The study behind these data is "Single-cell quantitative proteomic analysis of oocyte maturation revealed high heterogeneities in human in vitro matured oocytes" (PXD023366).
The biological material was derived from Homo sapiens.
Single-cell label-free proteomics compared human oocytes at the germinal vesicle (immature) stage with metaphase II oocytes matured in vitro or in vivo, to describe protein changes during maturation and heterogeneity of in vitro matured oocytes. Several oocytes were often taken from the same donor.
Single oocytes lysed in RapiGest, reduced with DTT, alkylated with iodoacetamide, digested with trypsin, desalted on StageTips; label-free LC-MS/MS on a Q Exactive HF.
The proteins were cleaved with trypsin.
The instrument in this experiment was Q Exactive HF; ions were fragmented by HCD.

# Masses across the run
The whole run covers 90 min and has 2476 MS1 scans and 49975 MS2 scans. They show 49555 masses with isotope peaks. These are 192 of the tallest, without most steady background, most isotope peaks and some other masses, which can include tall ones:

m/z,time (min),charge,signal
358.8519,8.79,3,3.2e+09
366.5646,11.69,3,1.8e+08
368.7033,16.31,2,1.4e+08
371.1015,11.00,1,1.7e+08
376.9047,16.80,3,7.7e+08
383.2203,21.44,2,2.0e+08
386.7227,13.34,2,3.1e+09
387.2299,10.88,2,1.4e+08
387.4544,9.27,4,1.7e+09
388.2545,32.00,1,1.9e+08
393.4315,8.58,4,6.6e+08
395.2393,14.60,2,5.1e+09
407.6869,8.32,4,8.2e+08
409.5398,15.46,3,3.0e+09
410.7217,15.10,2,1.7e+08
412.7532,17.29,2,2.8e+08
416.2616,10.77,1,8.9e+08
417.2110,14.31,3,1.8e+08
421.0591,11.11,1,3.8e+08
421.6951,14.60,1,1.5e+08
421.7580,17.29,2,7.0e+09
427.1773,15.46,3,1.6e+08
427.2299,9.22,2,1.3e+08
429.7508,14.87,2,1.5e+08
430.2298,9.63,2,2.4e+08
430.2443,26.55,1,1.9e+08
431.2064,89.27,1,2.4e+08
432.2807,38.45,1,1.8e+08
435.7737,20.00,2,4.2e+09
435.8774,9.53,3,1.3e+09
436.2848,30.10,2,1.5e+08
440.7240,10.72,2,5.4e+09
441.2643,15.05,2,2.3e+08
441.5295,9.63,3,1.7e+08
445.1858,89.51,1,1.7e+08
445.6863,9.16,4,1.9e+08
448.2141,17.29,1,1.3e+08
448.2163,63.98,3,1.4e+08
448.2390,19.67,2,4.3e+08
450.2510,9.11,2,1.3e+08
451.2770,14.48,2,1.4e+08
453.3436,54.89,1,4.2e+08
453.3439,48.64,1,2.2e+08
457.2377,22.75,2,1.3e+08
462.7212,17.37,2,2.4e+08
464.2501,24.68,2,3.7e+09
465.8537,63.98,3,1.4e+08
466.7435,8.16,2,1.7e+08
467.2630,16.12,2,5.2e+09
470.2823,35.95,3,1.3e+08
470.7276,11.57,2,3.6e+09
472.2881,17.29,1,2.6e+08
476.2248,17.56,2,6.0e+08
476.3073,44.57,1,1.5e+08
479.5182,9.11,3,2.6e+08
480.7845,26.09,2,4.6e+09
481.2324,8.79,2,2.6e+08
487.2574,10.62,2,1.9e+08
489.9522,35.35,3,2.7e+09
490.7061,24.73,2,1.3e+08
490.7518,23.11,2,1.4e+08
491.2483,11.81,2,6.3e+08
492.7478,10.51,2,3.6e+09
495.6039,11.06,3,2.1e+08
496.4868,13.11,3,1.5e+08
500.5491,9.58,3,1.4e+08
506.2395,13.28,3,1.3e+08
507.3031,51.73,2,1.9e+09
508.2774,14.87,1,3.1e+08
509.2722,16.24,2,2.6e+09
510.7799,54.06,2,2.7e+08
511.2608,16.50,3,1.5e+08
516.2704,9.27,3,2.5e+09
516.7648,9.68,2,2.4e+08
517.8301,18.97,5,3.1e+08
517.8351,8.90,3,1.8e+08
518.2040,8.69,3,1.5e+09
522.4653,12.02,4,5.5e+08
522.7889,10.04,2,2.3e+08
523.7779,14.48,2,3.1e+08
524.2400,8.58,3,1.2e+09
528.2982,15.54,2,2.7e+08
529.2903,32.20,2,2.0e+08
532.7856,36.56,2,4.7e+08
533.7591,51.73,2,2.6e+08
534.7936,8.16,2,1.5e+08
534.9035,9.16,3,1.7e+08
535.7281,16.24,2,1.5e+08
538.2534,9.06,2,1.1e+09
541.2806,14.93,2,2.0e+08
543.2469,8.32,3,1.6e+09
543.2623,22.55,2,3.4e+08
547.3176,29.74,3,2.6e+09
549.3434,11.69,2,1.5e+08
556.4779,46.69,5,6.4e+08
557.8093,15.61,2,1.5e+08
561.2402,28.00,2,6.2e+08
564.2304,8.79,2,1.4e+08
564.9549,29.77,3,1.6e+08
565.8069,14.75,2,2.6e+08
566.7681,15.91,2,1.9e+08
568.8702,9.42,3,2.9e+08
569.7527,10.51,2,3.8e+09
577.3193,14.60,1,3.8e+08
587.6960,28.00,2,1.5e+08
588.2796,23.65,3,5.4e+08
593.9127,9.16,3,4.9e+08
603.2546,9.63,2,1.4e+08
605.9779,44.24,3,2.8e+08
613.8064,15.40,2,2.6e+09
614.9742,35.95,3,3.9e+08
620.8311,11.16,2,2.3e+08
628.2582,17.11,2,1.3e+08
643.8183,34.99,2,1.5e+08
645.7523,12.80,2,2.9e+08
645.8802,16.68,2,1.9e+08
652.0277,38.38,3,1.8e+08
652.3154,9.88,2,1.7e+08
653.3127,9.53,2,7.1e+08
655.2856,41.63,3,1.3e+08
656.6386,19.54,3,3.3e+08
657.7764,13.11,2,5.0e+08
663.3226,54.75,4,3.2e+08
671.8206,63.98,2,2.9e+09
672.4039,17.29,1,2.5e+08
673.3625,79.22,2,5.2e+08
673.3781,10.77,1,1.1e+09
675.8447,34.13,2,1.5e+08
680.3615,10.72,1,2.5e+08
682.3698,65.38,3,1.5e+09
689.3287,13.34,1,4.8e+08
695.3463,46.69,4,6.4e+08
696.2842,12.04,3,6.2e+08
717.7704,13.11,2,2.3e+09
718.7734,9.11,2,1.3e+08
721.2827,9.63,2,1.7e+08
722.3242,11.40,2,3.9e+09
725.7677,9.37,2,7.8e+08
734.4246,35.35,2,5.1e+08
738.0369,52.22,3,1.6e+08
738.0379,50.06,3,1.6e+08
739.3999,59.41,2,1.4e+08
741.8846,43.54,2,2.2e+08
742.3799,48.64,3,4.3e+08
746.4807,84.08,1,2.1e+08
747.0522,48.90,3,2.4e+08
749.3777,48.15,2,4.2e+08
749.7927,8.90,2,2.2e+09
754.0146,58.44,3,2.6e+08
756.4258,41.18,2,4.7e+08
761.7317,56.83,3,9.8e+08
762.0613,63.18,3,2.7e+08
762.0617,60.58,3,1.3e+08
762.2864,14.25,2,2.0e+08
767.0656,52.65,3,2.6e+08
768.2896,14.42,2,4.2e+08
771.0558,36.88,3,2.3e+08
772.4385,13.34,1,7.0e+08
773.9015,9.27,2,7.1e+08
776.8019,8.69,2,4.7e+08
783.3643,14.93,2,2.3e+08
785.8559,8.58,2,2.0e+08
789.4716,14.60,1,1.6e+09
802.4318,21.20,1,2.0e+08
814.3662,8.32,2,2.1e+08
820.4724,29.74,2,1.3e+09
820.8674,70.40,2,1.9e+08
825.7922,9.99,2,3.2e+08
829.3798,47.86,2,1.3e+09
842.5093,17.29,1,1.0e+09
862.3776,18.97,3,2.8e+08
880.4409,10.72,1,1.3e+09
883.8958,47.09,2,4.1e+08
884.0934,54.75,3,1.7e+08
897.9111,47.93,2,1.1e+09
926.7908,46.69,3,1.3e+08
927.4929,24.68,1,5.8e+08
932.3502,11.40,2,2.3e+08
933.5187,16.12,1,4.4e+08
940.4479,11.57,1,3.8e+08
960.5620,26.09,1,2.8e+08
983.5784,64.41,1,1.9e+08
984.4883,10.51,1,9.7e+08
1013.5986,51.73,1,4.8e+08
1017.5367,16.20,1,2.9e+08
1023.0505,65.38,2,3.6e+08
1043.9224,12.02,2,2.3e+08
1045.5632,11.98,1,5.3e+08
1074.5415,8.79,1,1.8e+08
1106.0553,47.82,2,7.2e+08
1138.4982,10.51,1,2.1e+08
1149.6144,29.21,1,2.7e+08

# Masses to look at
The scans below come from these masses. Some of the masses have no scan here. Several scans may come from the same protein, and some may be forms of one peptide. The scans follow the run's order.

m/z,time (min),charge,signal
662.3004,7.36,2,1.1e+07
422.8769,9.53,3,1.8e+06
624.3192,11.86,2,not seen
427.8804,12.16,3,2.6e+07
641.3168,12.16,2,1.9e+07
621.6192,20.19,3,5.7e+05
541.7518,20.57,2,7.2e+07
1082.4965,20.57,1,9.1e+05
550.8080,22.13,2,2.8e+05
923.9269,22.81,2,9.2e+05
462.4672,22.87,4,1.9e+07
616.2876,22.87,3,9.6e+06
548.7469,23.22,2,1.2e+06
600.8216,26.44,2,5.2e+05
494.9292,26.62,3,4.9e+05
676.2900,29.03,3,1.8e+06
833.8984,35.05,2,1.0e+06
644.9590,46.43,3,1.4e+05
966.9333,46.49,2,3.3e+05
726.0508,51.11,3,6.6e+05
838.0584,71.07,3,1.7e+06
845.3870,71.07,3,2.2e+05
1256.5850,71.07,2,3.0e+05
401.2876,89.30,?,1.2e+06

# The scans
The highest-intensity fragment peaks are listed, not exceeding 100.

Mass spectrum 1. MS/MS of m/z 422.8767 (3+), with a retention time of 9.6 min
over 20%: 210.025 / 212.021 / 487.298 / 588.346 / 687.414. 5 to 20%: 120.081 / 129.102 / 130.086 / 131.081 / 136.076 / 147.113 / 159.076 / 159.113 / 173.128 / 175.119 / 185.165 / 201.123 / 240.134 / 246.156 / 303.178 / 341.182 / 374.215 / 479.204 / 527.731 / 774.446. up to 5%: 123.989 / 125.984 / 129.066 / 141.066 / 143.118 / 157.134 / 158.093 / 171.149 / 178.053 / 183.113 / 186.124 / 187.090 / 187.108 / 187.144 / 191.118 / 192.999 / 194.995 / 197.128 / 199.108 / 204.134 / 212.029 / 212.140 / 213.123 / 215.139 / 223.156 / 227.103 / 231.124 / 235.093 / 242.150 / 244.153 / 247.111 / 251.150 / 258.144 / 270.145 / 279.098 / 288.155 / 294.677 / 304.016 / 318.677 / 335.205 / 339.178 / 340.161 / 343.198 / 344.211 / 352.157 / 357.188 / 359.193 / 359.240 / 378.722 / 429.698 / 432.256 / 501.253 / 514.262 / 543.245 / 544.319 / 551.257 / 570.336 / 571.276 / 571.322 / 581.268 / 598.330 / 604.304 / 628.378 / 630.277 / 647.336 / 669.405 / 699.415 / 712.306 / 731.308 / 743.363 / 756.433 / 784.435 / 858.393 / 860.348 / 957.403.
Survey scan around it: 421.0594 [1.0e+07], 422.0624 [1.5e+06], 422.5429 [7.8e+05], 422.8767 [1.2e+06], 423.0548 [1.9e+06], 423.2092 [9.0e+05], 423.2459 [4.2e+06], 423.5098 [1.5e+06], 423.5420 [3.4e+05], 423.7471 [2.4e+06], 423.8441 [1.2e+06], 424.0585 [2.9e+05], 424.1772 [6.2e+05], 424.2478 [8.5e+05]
Ion assignments: 175.119: y1; 571.276: y4; 731.308: y5; 860.348: y6; 957.403: y7; 479.204: y7++; 527.731: y8++; 352.157: y8+++; 158.093: y1-NH3; 185.165: a2
Plausible peptides: {"LVPPEC[Carbamidomethyl]HC[Carbamidomethyl]VR": "90%"}

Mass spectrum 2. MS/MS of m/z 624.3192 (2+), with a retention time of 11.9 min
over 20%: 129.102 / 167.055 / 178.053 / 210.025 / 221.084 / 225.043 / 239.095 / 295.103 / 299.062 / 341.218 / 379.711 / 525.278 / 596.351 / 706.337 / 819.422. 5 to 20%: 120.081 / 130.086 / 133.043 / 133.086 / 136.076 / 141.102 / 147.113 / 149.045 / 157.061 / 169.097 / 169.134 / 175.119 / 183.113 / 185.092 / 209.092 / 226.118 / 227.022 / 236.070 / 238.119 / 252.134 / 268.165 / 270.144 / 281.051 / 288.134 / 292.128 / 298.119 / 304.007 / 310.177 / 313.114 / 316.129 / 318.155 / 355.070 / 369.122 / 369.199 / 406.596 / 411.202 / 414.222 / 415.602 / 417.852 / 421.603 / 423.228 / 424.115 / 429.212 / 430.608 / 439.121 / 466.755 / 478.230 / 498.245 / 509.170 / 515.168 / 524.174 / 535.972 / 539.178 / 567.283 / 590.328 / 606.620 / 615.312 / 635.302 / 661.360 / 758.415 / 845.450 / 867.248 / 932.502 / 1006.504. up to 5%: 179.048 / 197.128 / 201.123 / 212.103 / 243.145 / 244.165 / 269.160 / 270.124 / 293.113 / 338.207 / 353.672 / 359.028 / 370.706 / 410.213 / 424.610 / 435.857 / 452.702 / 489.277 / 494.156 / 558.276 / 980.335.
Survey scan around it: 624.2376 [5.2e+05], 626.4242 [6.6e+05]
Ion assignments: 175.119: y1; 369.199: y3; 498.245: y4; 635.302: y5; 318.155: y5++; 706.337: y6; 353.672: y6++; 819.422: y7; 410.213: y7++; 932.502: y8; 466.755: y8++; 316.129: b2; 429.212: b3; 298.119: b2-H2O; 411.202: b3-H2O; 288.134: a2; 615.312: prec-H2O++
Plausible peptides: {"EWLLAHEGHR": "99%"}

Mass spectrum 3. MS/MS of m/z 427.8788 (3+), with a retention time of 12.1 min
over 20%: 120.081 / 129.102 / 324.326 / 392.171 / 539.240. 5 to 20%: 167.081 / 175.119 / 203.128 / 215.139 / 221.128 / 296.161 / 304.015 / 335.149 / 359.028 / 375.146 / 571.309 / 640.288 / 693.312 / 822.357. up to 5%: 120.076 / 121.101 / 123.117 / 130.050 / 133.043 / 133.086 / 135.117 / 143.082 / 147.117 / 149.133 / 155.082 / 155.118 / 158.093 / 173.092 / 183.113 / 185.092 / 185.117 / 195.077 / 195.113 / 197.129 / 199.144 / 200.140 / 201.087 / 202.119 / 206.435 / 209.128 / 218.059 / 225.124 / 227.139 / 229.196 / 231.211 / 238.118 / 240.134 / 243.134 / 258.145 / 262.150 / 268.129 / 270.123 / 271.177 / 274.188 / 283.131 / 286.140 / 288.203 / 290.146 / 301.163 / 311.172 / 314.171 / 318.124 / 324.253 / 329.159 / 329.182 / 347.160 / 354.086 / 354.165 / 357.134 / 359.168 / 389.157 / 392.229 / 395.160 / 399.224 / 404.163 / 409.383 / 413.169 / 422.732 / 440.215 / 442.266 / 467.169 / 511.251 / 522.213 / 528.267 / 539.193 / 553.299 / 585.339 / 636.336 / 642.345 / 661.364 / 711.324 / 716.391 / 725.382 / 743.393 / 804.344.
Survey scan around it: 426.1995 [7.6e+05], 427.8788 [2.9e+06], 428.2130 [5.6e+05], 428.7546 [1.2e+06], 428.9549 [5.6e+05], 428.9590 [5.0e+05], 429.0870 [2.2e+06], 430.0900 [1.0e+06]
Ion assignments: 175.119: y1; 335.149: y2; 392.171: y3; 539.240: y4; 270.123: y4++; 640.288: y5; 711.324: y6; 200.140: b2; 329.182: b3; 442.266: b4; 571.309: b5; 642.345: b6; 743.393: b7; 158.093: y1-NH3; 318.124: y2-NH3; 375.146: y3-NH3; 522.213: y4-NH3; 693.312: y6-H2O; 347.160: y6-H2O++; 822.357: y7-H2O; 183.113: b2-NH3; 311.172: b3-H2O; 553.299: b5-H2O; 725.382: b7-H2O; 155.082: int AT-H2O; 173.092: int AT; 201.087: int EA; 215.139: int EL-CO; 218.059: int GC[Carbamidomethyl]; 225.124: int EL-H2O; 240.134: int KE-H2O; 243.134: int EL; 258.145: int KE; 296.161: int LEA-H2O; 314.171: int LEA; 120.081: immonium F; 133.043: immonium C(cam)
Plausible peptides: {"AKELEATFGC[Carbamidomethyl]R": "99%"}

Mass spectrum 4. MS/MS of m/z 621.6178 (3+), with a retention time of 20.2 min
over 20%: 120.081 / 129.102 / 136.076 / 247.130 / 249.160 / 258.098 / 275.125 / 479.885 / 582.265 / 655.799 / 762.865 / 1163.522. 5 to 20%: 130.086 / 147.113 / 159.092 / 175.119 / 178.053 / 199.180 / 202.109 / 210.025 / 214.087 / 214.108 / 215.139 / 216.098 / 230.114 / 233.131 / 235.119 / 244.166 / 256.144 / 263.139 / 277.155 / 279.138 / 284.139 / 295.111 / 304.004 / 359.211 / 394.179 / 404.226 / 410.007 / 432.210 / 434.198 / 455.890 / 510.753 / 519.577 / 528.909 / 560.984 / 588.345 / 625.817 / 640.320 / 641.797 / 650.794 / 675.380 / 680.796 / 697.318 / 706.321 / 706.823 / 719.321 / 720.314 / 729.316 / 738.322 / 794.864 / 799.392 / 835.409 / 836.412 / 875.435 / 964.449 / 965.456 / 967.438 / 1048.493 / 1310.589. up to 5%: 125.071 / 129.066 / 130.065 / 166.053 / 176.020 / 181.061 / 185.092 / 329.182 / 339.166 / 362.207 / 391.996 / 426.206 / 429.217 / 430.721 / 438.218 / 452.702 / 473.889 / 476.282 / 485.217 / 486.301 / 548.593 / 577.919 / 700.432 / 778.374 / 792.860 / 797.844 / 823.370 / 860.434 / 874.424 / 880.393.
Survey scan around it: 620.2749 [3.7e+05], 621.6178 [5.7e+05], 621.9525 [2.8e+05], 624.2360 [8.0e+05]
Ion assignments: 279.138: y2; 426.206: y3; 794.864: y13++; 275.125: b2; 719.321: b12++; 792.860: b13++; 215.139: y2-CH4SO; 362.207: y3-CH4SO; 762.865: y13-CH4SO++; 247.130: a2; 120.081: immonium F; 159.092: immonium W
Plausible peptides: {"HHPWAERPSSHDFM[Oxidation]I": "60%"}
Likely co-fragmented peptide: YLEC[Carbamidomethyl]SALTQR (2+, m/z 620.80): 175.119: y1; 277.155: b2; 404.226: y3; 588.345: y5; 675.380: y6; 835.409: y7; 964.449: y8

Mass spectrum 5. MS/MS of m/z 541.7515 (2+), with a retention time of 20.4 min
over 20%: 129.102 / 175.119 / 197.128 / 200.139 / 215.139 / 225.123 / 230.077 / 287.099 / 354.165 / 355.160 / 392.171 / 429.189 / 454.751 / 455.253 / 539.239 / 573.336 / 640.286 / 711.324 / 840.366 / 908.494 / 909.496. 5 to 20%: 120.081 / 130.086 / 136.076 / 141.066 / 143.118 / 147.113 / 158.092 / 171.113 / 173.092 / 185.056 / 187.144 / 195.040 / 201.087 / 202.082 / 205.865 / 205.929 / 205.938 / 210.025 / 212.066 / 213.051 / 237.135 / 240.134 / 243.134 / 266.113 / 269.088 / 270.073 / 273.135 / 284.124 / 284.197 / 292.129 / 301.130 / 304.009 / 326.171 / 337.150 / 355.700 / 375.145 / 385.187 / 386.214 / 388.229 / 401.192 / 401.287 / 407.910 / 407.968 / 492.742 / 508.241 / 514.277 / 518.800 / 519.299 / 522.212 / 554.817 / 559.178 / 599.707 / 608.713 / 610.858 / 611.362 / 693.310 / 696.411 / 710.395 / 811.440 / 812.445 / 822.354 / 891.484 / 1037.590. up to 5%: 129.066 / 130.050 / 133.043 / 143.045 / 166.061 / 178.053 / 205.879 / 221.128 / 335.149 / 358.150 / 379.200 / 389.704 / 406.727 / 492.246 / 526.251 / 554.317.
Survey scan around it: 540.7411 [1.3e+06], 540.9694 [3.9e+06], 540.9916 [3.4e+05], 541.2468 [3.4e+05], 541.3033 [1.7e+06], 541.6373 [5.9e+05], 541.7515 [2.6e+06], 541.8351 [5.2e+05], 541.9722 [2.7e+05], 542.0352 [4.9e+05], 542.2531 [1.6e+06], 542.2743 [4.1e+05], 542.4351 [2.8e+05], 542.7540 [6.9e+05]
Relative to scan 3, this peptide measures about 199.13 Da lighter. Shared peaks include scan 3's y1, y2, y3, y4, y5 and y6. Shifted by that mass: that scan's b4 to 243.134 (b2 here).
Ion assignments: 175.119: y1; 335.149: y2; 392.171: y3; 539.239: y4; 640.286: y5; 711.324: y6; 840.366: y7; 243.134: b2; 158.092: y1-NH3; 375.145: y3-NH3; 522.212: y4-NH3; 693.310: y6-H2O; 822.354: y7-H2O; 225.123: b2-H2O; 354.165: b3-H2O; 526.251: b5-H2O; 215.139: a2; 120.081: immonium F; 133.043: immonium C(cam)
Plausible peptides: {"ELEATFGC[Carbamidomethyl]R": "99%"}

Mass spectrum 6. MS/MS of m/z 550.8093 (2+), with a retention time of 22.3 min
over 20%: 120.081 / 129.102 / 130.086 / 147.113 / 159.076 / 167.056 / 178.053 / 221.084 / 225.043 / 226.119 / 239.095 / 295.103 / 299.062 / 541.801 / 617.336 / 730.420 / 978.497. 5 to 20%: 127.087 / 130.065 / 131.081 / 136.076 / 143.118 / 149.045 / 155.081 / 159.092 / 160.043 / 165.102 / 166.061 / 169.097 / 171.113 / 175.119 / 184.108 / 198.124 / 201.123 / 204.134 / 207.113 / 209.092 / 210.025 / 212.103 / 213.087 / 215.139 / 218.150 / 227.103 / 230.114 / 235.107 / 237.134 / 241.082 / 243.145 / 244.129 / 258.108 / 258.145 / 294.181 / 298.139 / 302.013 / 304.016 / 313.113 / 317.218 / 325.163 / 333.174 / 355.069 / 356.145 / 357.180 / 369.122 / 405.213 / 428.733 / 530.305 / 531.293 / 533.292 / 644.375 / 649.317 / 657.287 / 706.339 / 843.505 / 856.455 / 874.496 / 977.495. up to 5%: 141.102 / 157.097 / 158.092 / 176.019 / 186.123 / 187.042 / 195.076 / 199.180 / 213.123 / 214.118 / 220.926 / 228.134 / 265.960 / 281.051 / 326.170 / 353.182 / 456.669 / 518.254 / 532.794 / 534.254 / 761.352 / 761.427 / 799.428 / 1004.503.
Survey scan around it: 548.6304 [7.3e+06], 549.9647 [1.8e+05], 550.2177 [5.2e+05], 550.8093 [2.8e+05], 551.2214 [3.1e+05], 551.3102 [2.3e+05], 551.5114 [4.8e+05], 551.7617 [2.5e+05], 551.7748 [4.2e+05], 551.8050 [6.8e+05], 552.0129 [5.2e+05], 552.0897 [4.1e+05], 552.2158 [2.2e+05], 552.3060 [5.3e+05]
Ion assignments: 175.119: y1; 530.305: y5; 617.336: y6; 730.420: y7; 843.505: y8; 258.108: b2; 158.092: y1-NH3; 241.082: b2-NH3; 353.182: b3-H2O; 230.114: a2; 541.801: prec-H2O++
Plausible peptides: {"QEILSNAGLR": "90%"}
Likely co-fragmented peptide: TGVAVNKPAEFTVDAK (3+, m/z 549.63): 147.113: y1; 159.076: b2; 218.150: y2; 258.145: b3; 333.174: y3; 533.292: y5; 977.495: y9

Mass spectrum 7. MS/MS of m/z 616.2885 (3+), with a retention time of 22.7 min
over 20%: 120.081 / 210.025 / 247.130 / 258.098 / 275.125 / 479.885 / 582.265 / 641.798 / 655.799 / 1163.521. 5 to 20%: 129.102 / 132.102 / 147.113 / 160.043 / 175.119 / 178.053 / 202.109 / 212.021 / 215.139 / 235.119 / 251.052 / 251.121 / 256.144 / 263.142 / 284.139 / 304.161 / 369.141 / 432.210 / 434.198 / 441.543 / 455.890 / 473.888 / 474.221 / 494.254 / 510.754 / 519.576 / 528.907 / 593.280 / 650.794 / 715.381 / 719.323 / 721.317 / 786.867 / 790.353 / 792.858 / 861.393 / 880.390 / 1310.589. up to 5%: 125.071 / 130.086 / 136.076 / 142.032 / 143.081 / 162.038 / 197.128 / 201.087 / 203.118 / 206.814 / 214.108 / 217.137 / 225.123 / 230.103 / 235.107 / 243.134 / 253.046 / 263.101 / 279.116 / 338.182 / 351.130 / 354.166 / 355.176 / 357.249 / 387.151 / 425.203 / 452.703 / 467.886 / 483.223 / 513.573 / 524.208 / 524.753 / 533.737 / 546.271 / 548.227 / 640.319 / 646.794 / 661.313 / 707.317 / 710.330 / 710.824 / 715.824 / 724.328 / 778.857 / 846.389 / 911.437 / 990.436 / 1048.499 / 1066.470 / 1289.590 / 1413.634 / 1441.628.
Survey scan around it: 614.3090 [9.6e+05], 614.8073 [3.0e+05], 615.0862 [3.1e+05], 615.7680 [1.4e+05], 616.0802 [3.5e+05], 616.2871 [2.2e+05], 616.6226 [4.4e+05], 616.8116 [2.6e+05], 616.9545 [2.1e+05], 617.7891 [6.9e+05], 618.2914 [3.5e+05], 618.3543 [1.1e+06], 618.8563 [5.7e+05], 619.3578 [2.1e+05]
Ion assignments: 132.102: y1; 263.142: y2; 1289.590: y11; 786.867: y13++; 275.125: b2; 593.280: b10++; 719.323: b12++; 792.858: b13++; 846.389: y14-H2O++; 354.166: b3-H2O; 247.130: a2; 355.176: int PWA; 524.208: int PSSHD; 640.319: int PWAER; 120.081: immonium F
Plausible peptides: {"HHPWAERPSSHDFMI": "90%"}

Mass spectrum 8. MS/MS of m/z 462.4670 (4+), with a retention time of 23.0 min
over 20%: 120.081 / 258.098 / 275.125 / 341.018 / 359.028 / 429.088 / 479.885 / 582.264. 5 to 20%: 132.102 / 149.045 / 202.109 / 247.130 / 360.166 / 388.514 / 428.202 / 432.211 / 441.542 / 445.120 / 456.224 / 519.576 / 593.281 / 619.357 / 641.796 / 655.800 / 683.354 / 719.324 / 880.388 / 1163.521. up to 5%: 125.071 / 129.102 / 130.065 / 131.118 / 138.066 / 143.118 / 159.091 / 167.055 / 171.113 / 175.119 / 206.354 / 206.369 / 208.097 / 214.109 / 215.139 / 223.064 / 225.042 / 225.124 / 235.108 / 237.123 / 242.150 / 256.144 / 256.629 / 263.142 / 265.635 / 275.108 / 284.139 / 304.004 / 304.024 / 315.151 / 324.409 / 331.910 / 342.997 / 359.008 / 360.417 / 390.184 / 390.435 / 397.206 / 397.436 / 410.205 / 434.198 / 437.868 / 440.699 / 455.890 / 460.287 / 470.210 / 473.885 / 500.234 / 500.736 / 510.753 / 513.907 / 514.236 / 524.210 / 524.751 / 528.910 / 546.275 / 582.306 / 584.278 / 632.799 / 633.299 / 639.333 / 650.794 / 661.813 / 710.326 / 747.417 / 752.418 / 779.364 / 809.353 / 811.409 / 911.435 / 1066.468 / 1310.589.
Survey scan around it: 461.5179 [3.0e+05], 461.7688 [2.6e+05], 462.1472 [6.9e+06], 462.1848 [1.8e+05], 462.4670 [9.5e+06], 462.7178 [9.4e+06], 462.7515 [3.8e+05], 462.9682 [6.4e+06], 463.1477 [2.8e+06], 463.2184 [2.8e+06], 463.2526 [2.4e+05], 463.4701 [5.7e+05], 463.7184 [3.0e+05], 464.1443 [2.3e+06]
Same neutral mass as scan 7, at another charge and at about the same time. Recurring here: that scan's b2, b10++, b12++, y1 and y2.
Ion assignments: 132.102: y1; 263.142: y2; 428.202: y14++++; 275.125: b2; 138.066: b2++; 315.151: b5++; 593.281: b10++; 661.813: b11++; 441.542: b11+++; 719.324: b12++; 479.885: b12+++; 528.910: b13+++; 584.278: b10-H2O++; 247.130: a2; 524.210: int PSSHD; 120.081: immonium F; 159.091: immonium W
Plausible peptides: {"HHPWAERPSSHDFMI": "99%"}

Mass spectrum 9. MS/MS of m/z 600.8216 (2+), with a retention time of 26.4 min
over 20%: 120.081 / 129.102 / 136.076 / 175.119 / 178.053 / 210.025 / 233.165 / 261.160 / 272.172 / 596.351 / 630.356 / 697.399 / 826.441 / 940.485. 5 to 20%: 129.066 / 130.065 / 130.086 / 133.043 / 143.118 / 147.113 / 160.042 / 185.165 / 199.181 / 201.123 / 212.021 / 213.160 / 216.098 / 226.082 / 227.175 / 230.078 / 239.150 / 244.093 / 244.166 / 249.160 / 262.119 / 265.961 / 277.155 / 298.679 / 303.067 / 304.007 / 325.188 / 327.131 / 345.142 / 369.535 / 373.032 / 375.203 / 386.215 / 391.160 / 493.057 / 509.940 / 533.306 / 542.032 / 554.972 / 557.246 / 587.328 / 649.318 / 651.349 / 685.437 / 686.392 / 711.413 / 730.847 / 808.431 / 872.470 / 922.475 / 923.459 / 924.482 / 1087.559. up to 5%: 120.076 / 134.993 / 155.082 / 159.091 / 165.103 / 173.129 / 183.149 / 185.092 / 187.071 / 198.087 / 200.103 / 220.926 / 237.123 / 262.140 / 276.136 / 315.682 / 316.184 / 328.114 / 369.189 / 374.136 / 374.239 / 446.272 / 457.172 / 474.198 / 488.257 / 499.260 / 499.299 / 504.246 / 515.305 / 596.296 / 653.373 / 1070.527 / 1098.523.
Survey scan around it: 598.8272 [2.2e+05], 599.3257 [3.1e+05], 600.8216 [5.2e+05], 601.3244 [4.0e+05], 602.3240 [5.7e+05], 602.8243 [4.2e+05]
Ion assignments: 175.119: y1; 272.172: y2; 386.215: y3; 499.299: y4; 596.351: y5; 298.679: y5++; 697.399: y6; 826.441: y7; 940.485: y8; 1087.559: y9; 261.160: b2; 375.203: b3; 504.246: b4; 369.189: y3-NH3; 808.431: y7-H2O; 922.475: y8-H2O; 923.459: y8-NH3; 1070.527: y9-NH3; 233.165: a2; 216.098: int NE-CO; 226.082: int NE-H2O; 244.093: int NE; 262.119: int FN; 325.188: int PIN; 327.131: int NET-H2O; 345.142: int NET; 391.160: int FNE; 120.081: immonium F
Plausible peptides: {"IFNETPINPR": "99%"}

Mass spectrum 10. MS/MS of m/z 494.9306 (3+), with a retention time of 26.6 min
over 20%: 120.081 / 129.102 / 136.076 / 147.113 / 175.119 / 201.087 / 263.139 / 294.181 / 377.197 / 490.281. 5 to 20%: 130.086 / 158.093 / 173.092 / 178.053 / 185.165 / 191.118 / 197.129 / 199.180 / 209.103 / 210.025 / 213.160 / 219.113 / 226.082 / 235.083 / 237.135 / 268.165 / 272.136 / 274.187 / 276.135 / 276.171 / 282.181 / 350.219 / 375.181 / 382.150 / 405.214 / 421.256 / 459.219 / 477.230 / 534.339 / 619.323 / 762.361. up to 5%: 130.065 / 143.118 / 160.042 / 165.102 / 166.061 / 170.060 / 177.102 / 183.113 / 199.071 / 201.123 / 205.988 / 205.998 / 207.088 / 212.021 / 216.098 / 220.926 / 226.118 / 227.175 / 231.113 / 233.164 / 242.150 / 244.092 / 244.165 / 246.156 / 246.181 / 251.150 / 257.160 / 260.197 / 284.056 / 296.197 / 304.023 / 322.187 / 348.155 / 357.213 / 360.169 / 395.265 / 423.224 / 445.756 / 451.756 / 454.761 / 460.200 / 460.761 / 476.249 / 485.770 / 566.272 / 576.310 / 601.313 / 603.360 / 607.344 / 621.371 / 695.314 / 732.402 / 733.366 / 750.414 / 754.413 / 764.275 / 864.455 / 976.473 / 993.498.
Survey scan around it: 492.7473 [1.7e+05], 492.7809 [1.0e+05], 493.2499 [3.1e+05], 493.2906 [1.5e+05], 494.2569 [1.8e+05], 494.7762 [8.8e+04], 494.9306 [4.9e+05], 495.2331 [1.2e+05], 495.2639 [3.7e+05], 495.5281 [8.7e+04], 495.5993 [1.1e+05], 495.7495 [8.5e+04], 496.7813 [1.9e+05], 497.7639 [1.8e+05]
Ion assignments: 175.119: y1; 274.187: y2; 377.197: y3; 490.281: y4; 619.323: y5; 733.366: y6; 213.160: b2; 350.219: b3; 421.256: b4; 534.339: b5; 621.371: b6; 750.414: b7; 864.455: b8; 993.498: b9; 158.093: y1-NH3; 257.160: y2-NH3; 360.169: y3-NH3; 601.313: y5-H2O; 603.360: b6-H2O; 732.402: b7-H2O; 976.473: b9-NH3; 185.165: a2; 322.187: int IHA
Plausible peptides: {"VIHALSENELCVR": "99%"}

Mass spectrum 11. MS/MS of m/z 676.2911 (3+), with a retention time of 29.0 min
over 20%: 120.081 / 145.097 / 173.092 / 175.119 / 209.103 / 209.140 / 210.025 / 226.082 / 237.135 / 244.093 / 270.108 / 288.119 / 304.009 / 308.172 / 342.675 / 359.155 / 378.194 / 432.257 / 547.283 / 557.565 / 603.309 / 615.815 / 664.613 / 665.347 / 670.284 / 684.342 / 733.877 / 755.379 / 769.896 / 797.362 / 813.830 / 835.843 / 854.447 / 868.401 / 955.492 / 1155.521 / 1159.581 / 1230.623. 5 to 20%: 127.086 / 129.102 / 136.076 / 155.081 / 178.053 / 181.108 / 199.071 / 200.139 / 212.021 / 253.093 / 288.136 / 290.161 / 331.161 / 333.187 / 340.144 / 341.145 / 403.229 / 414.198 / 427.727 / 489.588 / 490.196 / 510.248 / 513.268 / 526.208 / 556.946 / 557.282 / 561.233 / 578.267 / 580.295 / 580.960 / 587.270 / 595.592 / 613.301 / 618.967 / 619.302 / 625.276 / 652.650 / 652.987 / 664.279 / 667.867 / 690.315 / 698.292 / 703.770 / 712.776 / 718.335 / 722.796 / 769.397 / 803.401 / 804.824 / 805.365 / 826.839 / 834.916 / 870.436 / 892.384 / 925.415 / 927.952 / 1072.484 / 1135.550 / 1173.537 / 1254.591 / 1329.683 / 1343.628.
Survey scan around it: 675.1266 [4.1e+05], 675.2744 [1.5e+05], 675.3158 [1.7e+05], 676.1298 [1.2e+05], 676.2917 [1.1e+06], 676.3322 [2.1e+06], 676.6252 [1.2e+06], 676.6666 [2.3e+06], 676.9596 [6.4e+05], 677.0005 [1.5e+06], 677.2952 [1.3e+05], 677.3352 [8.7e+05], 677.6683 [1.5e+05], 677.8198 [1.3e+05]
Ion assignments: 175.119: y1; 403.229: y3; 603.309: y5; 718.335: y6; 805.365: y7; 722.796: y13++; 835.843: y15++; 557.565: y15+++; 892.384: y16++; 244.093: b2; 826.839: y15-H2O++; 226.082: b2-H2O; 670.284: prec-H2O+++
Plausible peptides: {"ENLPENVTASESDAEVER plus a calcium ion in place of two protons (+37.947 Da), site not determined": "40%"}

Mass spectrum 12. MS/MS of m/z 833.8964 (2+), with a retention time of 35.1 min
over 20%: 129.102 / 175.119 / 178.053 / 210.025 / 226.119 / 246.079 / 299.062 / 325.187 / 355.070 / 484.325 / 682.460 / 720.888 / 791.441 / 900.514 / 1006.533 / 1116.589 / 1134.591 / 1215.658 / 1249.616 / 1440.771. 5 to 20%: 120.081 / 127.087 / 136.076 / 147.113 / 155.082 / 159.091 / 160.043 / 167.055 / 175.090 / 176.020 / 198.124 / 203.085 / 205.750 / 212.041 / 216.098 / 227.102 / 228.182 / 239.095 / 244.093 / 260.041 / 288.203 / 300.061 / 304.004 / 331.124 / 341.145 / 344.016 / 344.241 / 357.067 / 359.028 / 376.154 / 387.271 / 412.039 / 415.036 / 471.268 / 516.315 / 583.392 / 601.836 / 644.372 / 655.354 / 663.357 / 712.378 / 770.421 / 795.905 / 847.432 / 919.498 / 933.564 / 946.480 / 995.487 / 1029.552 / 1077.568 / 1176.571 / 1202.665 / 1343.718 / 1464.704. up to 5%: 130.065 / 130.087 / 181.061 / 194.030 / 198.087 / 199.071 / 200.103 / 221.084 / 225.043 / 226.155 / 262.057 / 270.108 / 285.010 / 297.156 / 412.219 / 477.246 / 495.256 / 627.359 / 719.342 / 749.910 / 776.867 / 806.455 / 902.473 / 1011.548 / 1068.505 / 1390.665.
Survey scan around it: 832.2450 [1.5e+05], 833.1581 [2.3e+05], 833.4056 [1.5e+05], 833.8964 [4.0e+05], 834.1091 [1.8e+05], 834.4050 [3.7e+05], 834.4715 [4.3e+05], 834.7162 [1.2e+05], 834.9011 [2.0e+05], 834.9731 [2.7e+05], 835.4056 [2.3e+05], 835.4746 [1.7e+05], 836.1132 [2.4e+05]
Ion assignments: 175.119: y1; 288.203: y2; 387.271: y3; 516.315: y4; 644.372: y5; 791.441: y6; 919.498: y7; 1006.533: y8; 1077.568: y9; 1134.591: y10; 1249.616: y11; 1464.704: y13; 203.085: b2; 902.473: y7-NH3; 495.256: y8-NH3++; 1116.589: y10-H2O; 175.090: a2; 198.087: int GAS-H2O; 216.098: int GAS; 244.093: int DGA; 331.124: int SQD; 120.081: immonium F
Plausible peptides: {"AMSQDGASQFQEVIR": "99%"}

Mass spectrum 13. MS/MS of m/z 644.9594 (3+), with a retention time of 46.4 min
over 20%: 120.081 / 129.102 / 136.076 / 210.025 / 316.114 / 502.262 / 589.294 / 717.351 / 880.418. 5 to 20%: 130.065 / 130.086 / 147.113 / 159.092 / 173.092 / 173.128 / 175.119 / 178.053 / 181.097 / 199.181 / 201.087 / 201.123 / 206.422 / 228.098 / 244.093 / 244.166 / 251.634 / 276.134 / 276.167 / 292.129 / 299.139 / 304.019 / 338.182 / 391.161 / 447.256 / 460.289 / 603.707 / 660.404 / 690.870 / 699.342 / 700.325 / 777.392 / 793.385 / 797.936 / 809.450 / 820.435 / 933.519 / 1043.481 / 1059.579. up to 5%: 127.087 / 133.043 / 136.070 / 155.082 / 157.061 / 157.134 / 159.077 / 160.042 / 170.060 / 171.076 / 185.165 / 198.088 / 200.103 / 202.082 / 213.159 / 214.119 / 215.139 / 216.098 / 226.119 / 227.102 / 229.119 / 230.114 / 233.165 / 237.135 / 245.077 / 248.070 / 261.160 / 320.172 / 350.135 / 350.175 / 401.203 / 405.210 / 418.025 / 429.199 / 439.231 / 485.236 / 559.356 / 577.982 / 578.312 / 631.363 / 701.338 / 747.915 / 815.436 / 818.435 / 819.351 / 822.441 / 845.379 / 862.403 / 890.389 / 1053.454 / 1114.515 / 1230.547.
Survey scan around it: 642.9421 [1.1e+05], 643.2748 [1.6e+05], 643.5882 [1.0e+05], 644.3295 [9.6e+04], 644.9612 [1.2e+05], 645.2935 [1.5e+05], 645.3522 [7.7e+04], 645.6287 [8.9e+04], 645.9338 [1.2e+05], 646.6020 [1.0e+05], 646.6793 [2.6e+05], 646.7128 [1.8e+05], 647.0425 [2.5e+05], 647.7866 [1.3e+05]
Ion assignments: 175.119: y1; 276.167: y2; 405.210: y3; 502.262: y4; 251.634: y4++; 589.294: y5; 717.351: y6; 880.418: y7; 1043.481: y8; 1114.515: y9; 201.087: b2; 316.114: b3; 429.199: b4; 819.351: b7; 890.389: b8; 1053.454: b9; 485.236: y4-NH3; 699.342: y6-H2O; 700.325: y6-NH3; 350.175: y6-H2O++; 862.403: y7-H2O; 173.092: a2; 401.203: a4; 198.088: int QS-H2O; 201.123: int DL-CO; 216.098: int QS; 227.102: int PE; 229.119: int DL; 233.165: int LF-CO; 244.093: int QD; 245.077: int ED; 261.160: int LF; 276.134: int FQ; 292.129: int YQ; 350.135: int DAY; 391.161: int FQD; 120.081: immonium F; 136.076: immonium Y
Plausible peptides: {"AEDLFQDAYYQSPETR": "99%"}

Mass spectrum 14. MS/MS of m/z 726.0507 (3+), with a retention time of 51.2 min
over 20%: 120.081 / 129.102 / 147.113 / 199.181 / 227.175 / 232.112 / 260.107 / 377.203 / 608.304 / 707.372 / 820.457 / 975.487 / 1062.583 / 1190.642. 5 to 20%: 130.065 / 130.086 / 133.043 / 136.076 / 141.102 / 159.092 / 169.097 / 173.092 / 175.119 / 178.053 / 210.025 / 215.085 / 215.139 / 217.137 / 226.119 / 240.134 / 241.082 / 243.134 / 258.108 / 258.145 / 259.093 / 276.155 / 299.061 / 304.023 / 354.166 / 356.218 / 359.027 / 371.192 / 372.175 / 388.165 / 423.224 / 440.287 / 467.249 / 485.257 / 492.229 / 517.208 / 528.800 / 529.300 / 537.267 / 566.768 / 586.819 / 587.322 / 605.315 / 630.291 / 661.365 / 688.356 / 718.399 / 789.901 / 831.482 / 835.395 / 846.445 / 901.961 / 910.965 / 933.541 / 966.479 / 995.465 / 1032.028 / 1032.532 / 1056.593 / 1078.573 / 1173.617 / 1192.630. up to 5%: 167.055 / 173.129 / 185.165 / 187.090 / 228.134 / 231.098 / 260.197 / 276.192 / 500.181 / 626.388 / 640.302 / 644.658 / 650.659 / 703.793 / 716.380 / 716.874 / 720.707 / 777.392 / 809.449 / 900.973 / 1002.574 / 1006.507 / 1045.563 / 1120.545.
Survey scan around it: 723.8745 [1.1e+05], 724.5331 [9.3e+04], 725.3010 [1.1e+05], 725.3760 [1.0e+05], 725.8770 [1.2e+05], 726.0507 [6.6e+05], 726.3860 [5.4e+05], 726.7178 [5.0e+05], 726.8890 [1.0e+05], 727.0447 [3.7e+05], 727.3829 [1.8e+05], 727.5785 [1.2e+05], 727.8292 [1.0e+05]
Ion assignments: 147.113: y1; 276.155: y2; 377.203: y3; 492.229: y4; 605.315: y5; 718.399: y6; 831.482: y7; 1056.593: y9; 528.800: y9++; 789.901: y13++; 846.445: y14++; 910.965: y15++; 975.487: y16++; 650.659: y16+++; 1032.028: y17++; 688.356: y17+++; 227.175: b2; 356.218: b3; 485.257: b4; 1006.507: b8; 1120.545: b9; 129.102: y1-H2O; 130.086: y1-NH3; 258.145: y2-H2O; 901.961: y15-H2O++; 966.479: y16-H2O++; 467.249: b4-H2O; 199.181: a2; 354.166: int LEE-H2O; 372.175: int LEE; 529.300: y9++ iso1; 1032.532: y17++ iso1
Plausible peptides: {"LLEEIEEKNPQLIIDTEK with a sodium ion in place of a proton (+21.982 Da); the site is not settled": "90%"}

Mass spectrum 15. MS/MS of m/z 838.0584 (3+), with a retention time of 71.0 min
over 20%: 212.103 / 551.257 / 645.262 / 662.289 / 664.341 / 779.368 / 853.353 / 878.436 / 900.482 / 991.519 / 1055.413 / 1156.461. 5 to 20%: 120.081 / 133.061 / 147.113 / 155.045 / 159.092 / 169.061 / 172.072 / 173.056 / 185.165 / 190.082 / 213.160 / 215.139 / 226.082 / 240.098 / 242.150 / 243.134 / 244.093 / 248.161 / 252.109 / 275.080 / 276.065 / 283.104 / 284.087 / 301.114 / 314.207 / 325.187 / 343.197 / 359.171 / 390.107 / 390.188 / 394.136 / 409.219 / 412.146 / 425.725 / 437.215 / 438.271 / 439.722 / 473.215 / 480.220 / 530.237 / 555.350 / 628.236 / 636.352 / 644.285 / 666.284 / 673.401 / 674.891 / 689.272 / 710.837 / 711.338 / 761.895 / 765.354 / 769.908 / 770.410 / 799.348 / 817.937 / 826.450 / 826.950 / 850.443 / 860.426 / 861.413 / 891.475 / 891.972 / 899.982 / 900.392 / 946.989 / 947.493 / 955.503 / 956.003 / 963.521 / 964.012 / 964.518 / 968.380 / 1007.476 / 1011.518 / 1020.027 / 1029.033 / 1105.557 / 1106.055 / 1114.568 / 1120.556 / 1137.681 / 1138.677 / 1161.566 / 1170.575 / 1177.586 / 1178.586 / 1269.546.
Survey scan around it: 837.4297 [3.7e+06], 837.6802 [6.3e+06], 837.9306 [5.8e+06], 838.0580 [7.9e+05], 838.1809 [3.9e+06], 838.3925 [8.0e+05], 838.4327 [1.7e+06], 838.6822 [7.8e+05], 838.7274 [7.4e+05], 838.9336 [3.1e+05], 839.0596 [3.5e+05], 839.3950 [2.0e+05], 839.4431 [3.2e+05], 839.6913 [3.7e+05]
Ion assignments: 147.113: y1; 248.161: y2; 853.353: y7; 968.380: y8; 1055.413: y9; 1156.461: y10; 1269.546: y11; 242.150: b2; 343.197: b3; 555.350: b5; 325.187: b3-H2O; 438.271: b4-H2O; 159.092: immonium W
Plausible peptides: {"LQTLVLWNC[Carbamidomethyl]DITSDGC[Carbamidomethyl]C[Carbamidomethyl]DLTK": "90%"}

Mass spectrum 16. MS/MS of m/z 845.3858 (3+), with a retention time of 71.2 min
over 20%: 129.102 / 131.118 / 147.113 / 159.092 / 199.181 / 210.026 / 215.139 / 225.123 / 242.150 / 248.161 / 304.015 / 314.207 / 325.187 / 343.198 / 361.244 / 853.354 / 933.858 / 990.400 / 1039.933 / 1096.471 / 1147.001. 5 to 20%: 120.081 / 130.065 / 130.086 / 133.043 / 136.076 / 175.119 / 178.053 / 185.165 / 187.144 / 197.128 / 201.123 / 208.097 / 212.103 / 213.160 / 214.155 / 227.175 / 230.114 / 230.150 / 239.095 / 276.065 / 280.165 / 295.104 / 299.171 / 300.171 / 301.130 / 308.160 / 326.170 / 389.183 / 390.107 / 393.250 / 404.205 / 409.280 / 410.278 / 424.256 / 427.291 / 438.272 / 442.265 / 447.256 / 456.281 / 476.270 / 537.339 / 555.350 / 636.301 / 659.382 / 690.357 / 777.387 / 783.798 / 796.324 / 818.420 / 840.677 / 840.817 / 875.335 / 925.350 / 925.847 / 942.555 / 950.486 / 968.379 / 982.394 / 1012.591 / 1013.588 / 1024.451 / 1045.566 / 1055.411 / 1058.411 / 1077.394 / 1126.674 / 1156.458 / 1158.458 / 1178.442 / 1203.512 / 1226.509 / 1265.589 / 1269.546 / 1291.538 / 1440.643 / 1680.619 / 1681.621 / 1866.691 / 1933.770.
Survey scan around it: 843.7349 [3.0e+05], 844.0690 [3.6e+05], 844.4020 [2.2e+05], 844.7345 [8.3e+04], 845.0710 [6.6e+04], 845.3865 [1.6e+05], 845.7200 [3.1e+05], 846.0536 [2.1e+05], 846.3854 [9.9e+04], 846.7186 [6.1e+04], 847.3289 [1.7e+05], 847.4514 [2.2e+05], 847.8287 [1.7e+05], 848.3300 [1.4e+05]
Compared with scan 15, the neutral mass is about 21.98 Da heavier. The peaks in common include that scan's b5, y1, y2, y7, y8, y9, y10 and y11.
Ion assignments: 147.113: y1; 248.161: y2; 361.244: y3; 476.270: y4; 636.301: y5; 796.324: y6; 853.354: y7; 968.379: y8; 1055.411: y9; 1156.458: y10; 1269.546: y11; 783.798: y13++; 1680.619: y14; 840.817: y14++; 1866.691: y15; 933.858: y15++; 990.400: y16++; 1039.933: y17++; 1096.471: y18++; 1147.001: y19++; 242.150: b2; 343.198: b3; 456.281: b4; 555.350: b5; 1265.589: b10; 129.102: y1-H2O; 130.086: y1-NH3; 230.150: y2-H2O; 925.350: y15-NH3++; 225.123: b2-NH3; 325.187: b3-H2O; 326.170: b3-NH3; 438.272: b4-H2O; 537.339: b5-H2O; 214.155: a2; 185.165: int LV-CO; 187.144: int TL-CO; 197.128: int TL-H2O; 212.103: int QT-H2O; 213.160: int LV; 215.139: int TL; 230.114: int QT; 276.065: int C[Carbamidomethyl]D; 300.171: int LW; 301.130: int WN; 314.207: int TLV; 427.291: int TLVL; 442.265: int QTLV; 133.043: immonium C(cam); 159.092: immonium W; 925.847: y15-NH3++ iso1; 1681.621: y14 iso1
Plausible peptides: {"LQTLVLWNC[Carbamidomethyl]DITSDGC[Carbamidomethyl]C[Carbamidomethyl]DLTK with a sodium ion in place of a proton (+21.982 Da); the site is not settled": "90%"}

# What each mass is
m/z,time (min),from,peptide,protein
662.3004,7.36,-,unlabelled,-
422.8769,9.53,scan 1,LVPPEC[Carbamidomethyl]HC[Carbamidomethyl]VR,ATP2C1
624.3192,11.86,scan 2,EWLLAHEGHR,MGMT
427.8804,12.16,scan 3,AKELEATFGC[Carbamidomethyl]R,NLRP2 (or a close relative)
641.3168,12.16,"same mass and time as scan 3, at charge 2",AKELEATFGC[Carbamidomethyl]R,NLRP2 (or a close relative)
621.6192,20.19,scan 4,HHPWAERPSSHDFM[Oxidation]I (uncertain),"NLRP2, if the peptide is right"
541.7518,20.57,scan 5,ELEATFGC[Carbamidomethyl]R,NLRP2 (or a close relative)
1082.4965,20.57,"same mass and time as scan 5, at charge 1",ELEATFGC[Carbamidomethyl]R,NLRP2 (or a close relative)
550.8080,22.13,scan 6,QEILSNAGLR,ASMTL
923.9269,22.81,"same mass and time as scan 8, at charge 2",HHPWAERPSSHDFMI,NLRP2
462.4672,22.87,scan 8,HHPWAERPSSHDFMI,NLRP2
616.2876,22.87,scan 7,HHPWAERPSSHDFMI,NLRP2
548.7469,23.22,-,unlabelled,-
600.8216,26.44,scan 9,IFNETPINPR,COPG2
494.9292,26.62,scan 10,VIHALSENELCVR,DNAJC13
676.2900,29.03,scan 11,"ENLPENVTASESDAEVER and a calcium ion in place of two protons (+37.947 Da), position not fixed by the fragments (only a guess)","NLRP2, if the peptide is right"
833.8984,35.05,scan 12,AMSQDGASQFQEVIR,UGP2
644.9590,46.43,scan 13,AEDLFQDAYYQSPETR,ASMTL
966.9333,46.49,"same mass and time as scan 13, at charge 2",AEDLFQDAYYQSPETR,ASMTL
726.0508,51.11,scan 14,LLEEIEEKNPQLIIDTEK with a sodium ion in place of a proton (+21.982 Da) (unlocalised),NLRP2
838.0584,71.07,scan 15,LQTLVLWNC[Carbamidomethyl]DITSDGC[Carbamidomethyl]C[Carbamidomethyl]DLTK,NLRP2
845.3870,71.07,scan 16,LQTLVLWNC[Carbamidomethyl]DITSDGC[Carbamidomethyl]C[Carbamidomethyl]DLTK with a sodium ion in place of a proton (+21.982 Da) (unlocalised),NLRP2
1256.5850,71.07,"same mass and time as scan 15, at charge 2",LQTLVLWNC[Carbamidomethyl]DITSDGC[Carbamidomethyl]C[Carbamidomethyl]DLTK,NLRP2
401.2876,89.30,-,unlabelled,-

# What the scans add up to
- Scans 3, 5, 7, 8, 14, 15 and 16: 5 peptides of NACHT, LRR and PYD domains-containing protein 2 (NLRP2, Q9NX02). These scans cover residues 566-576, 899-919 and 1030-1062 of its 1062 residues. 2 of the peptides could also come from a close relative. Scans 4 and 11 may belong here too.
- Scans 6 and 13: 2 peptides of Probable bifunctional dTTP/UTP pyrophosphatase/methyltransferase protein (ASMTL, O95671). These scans cover residues 25-34 and 410-425 of its 621 residues.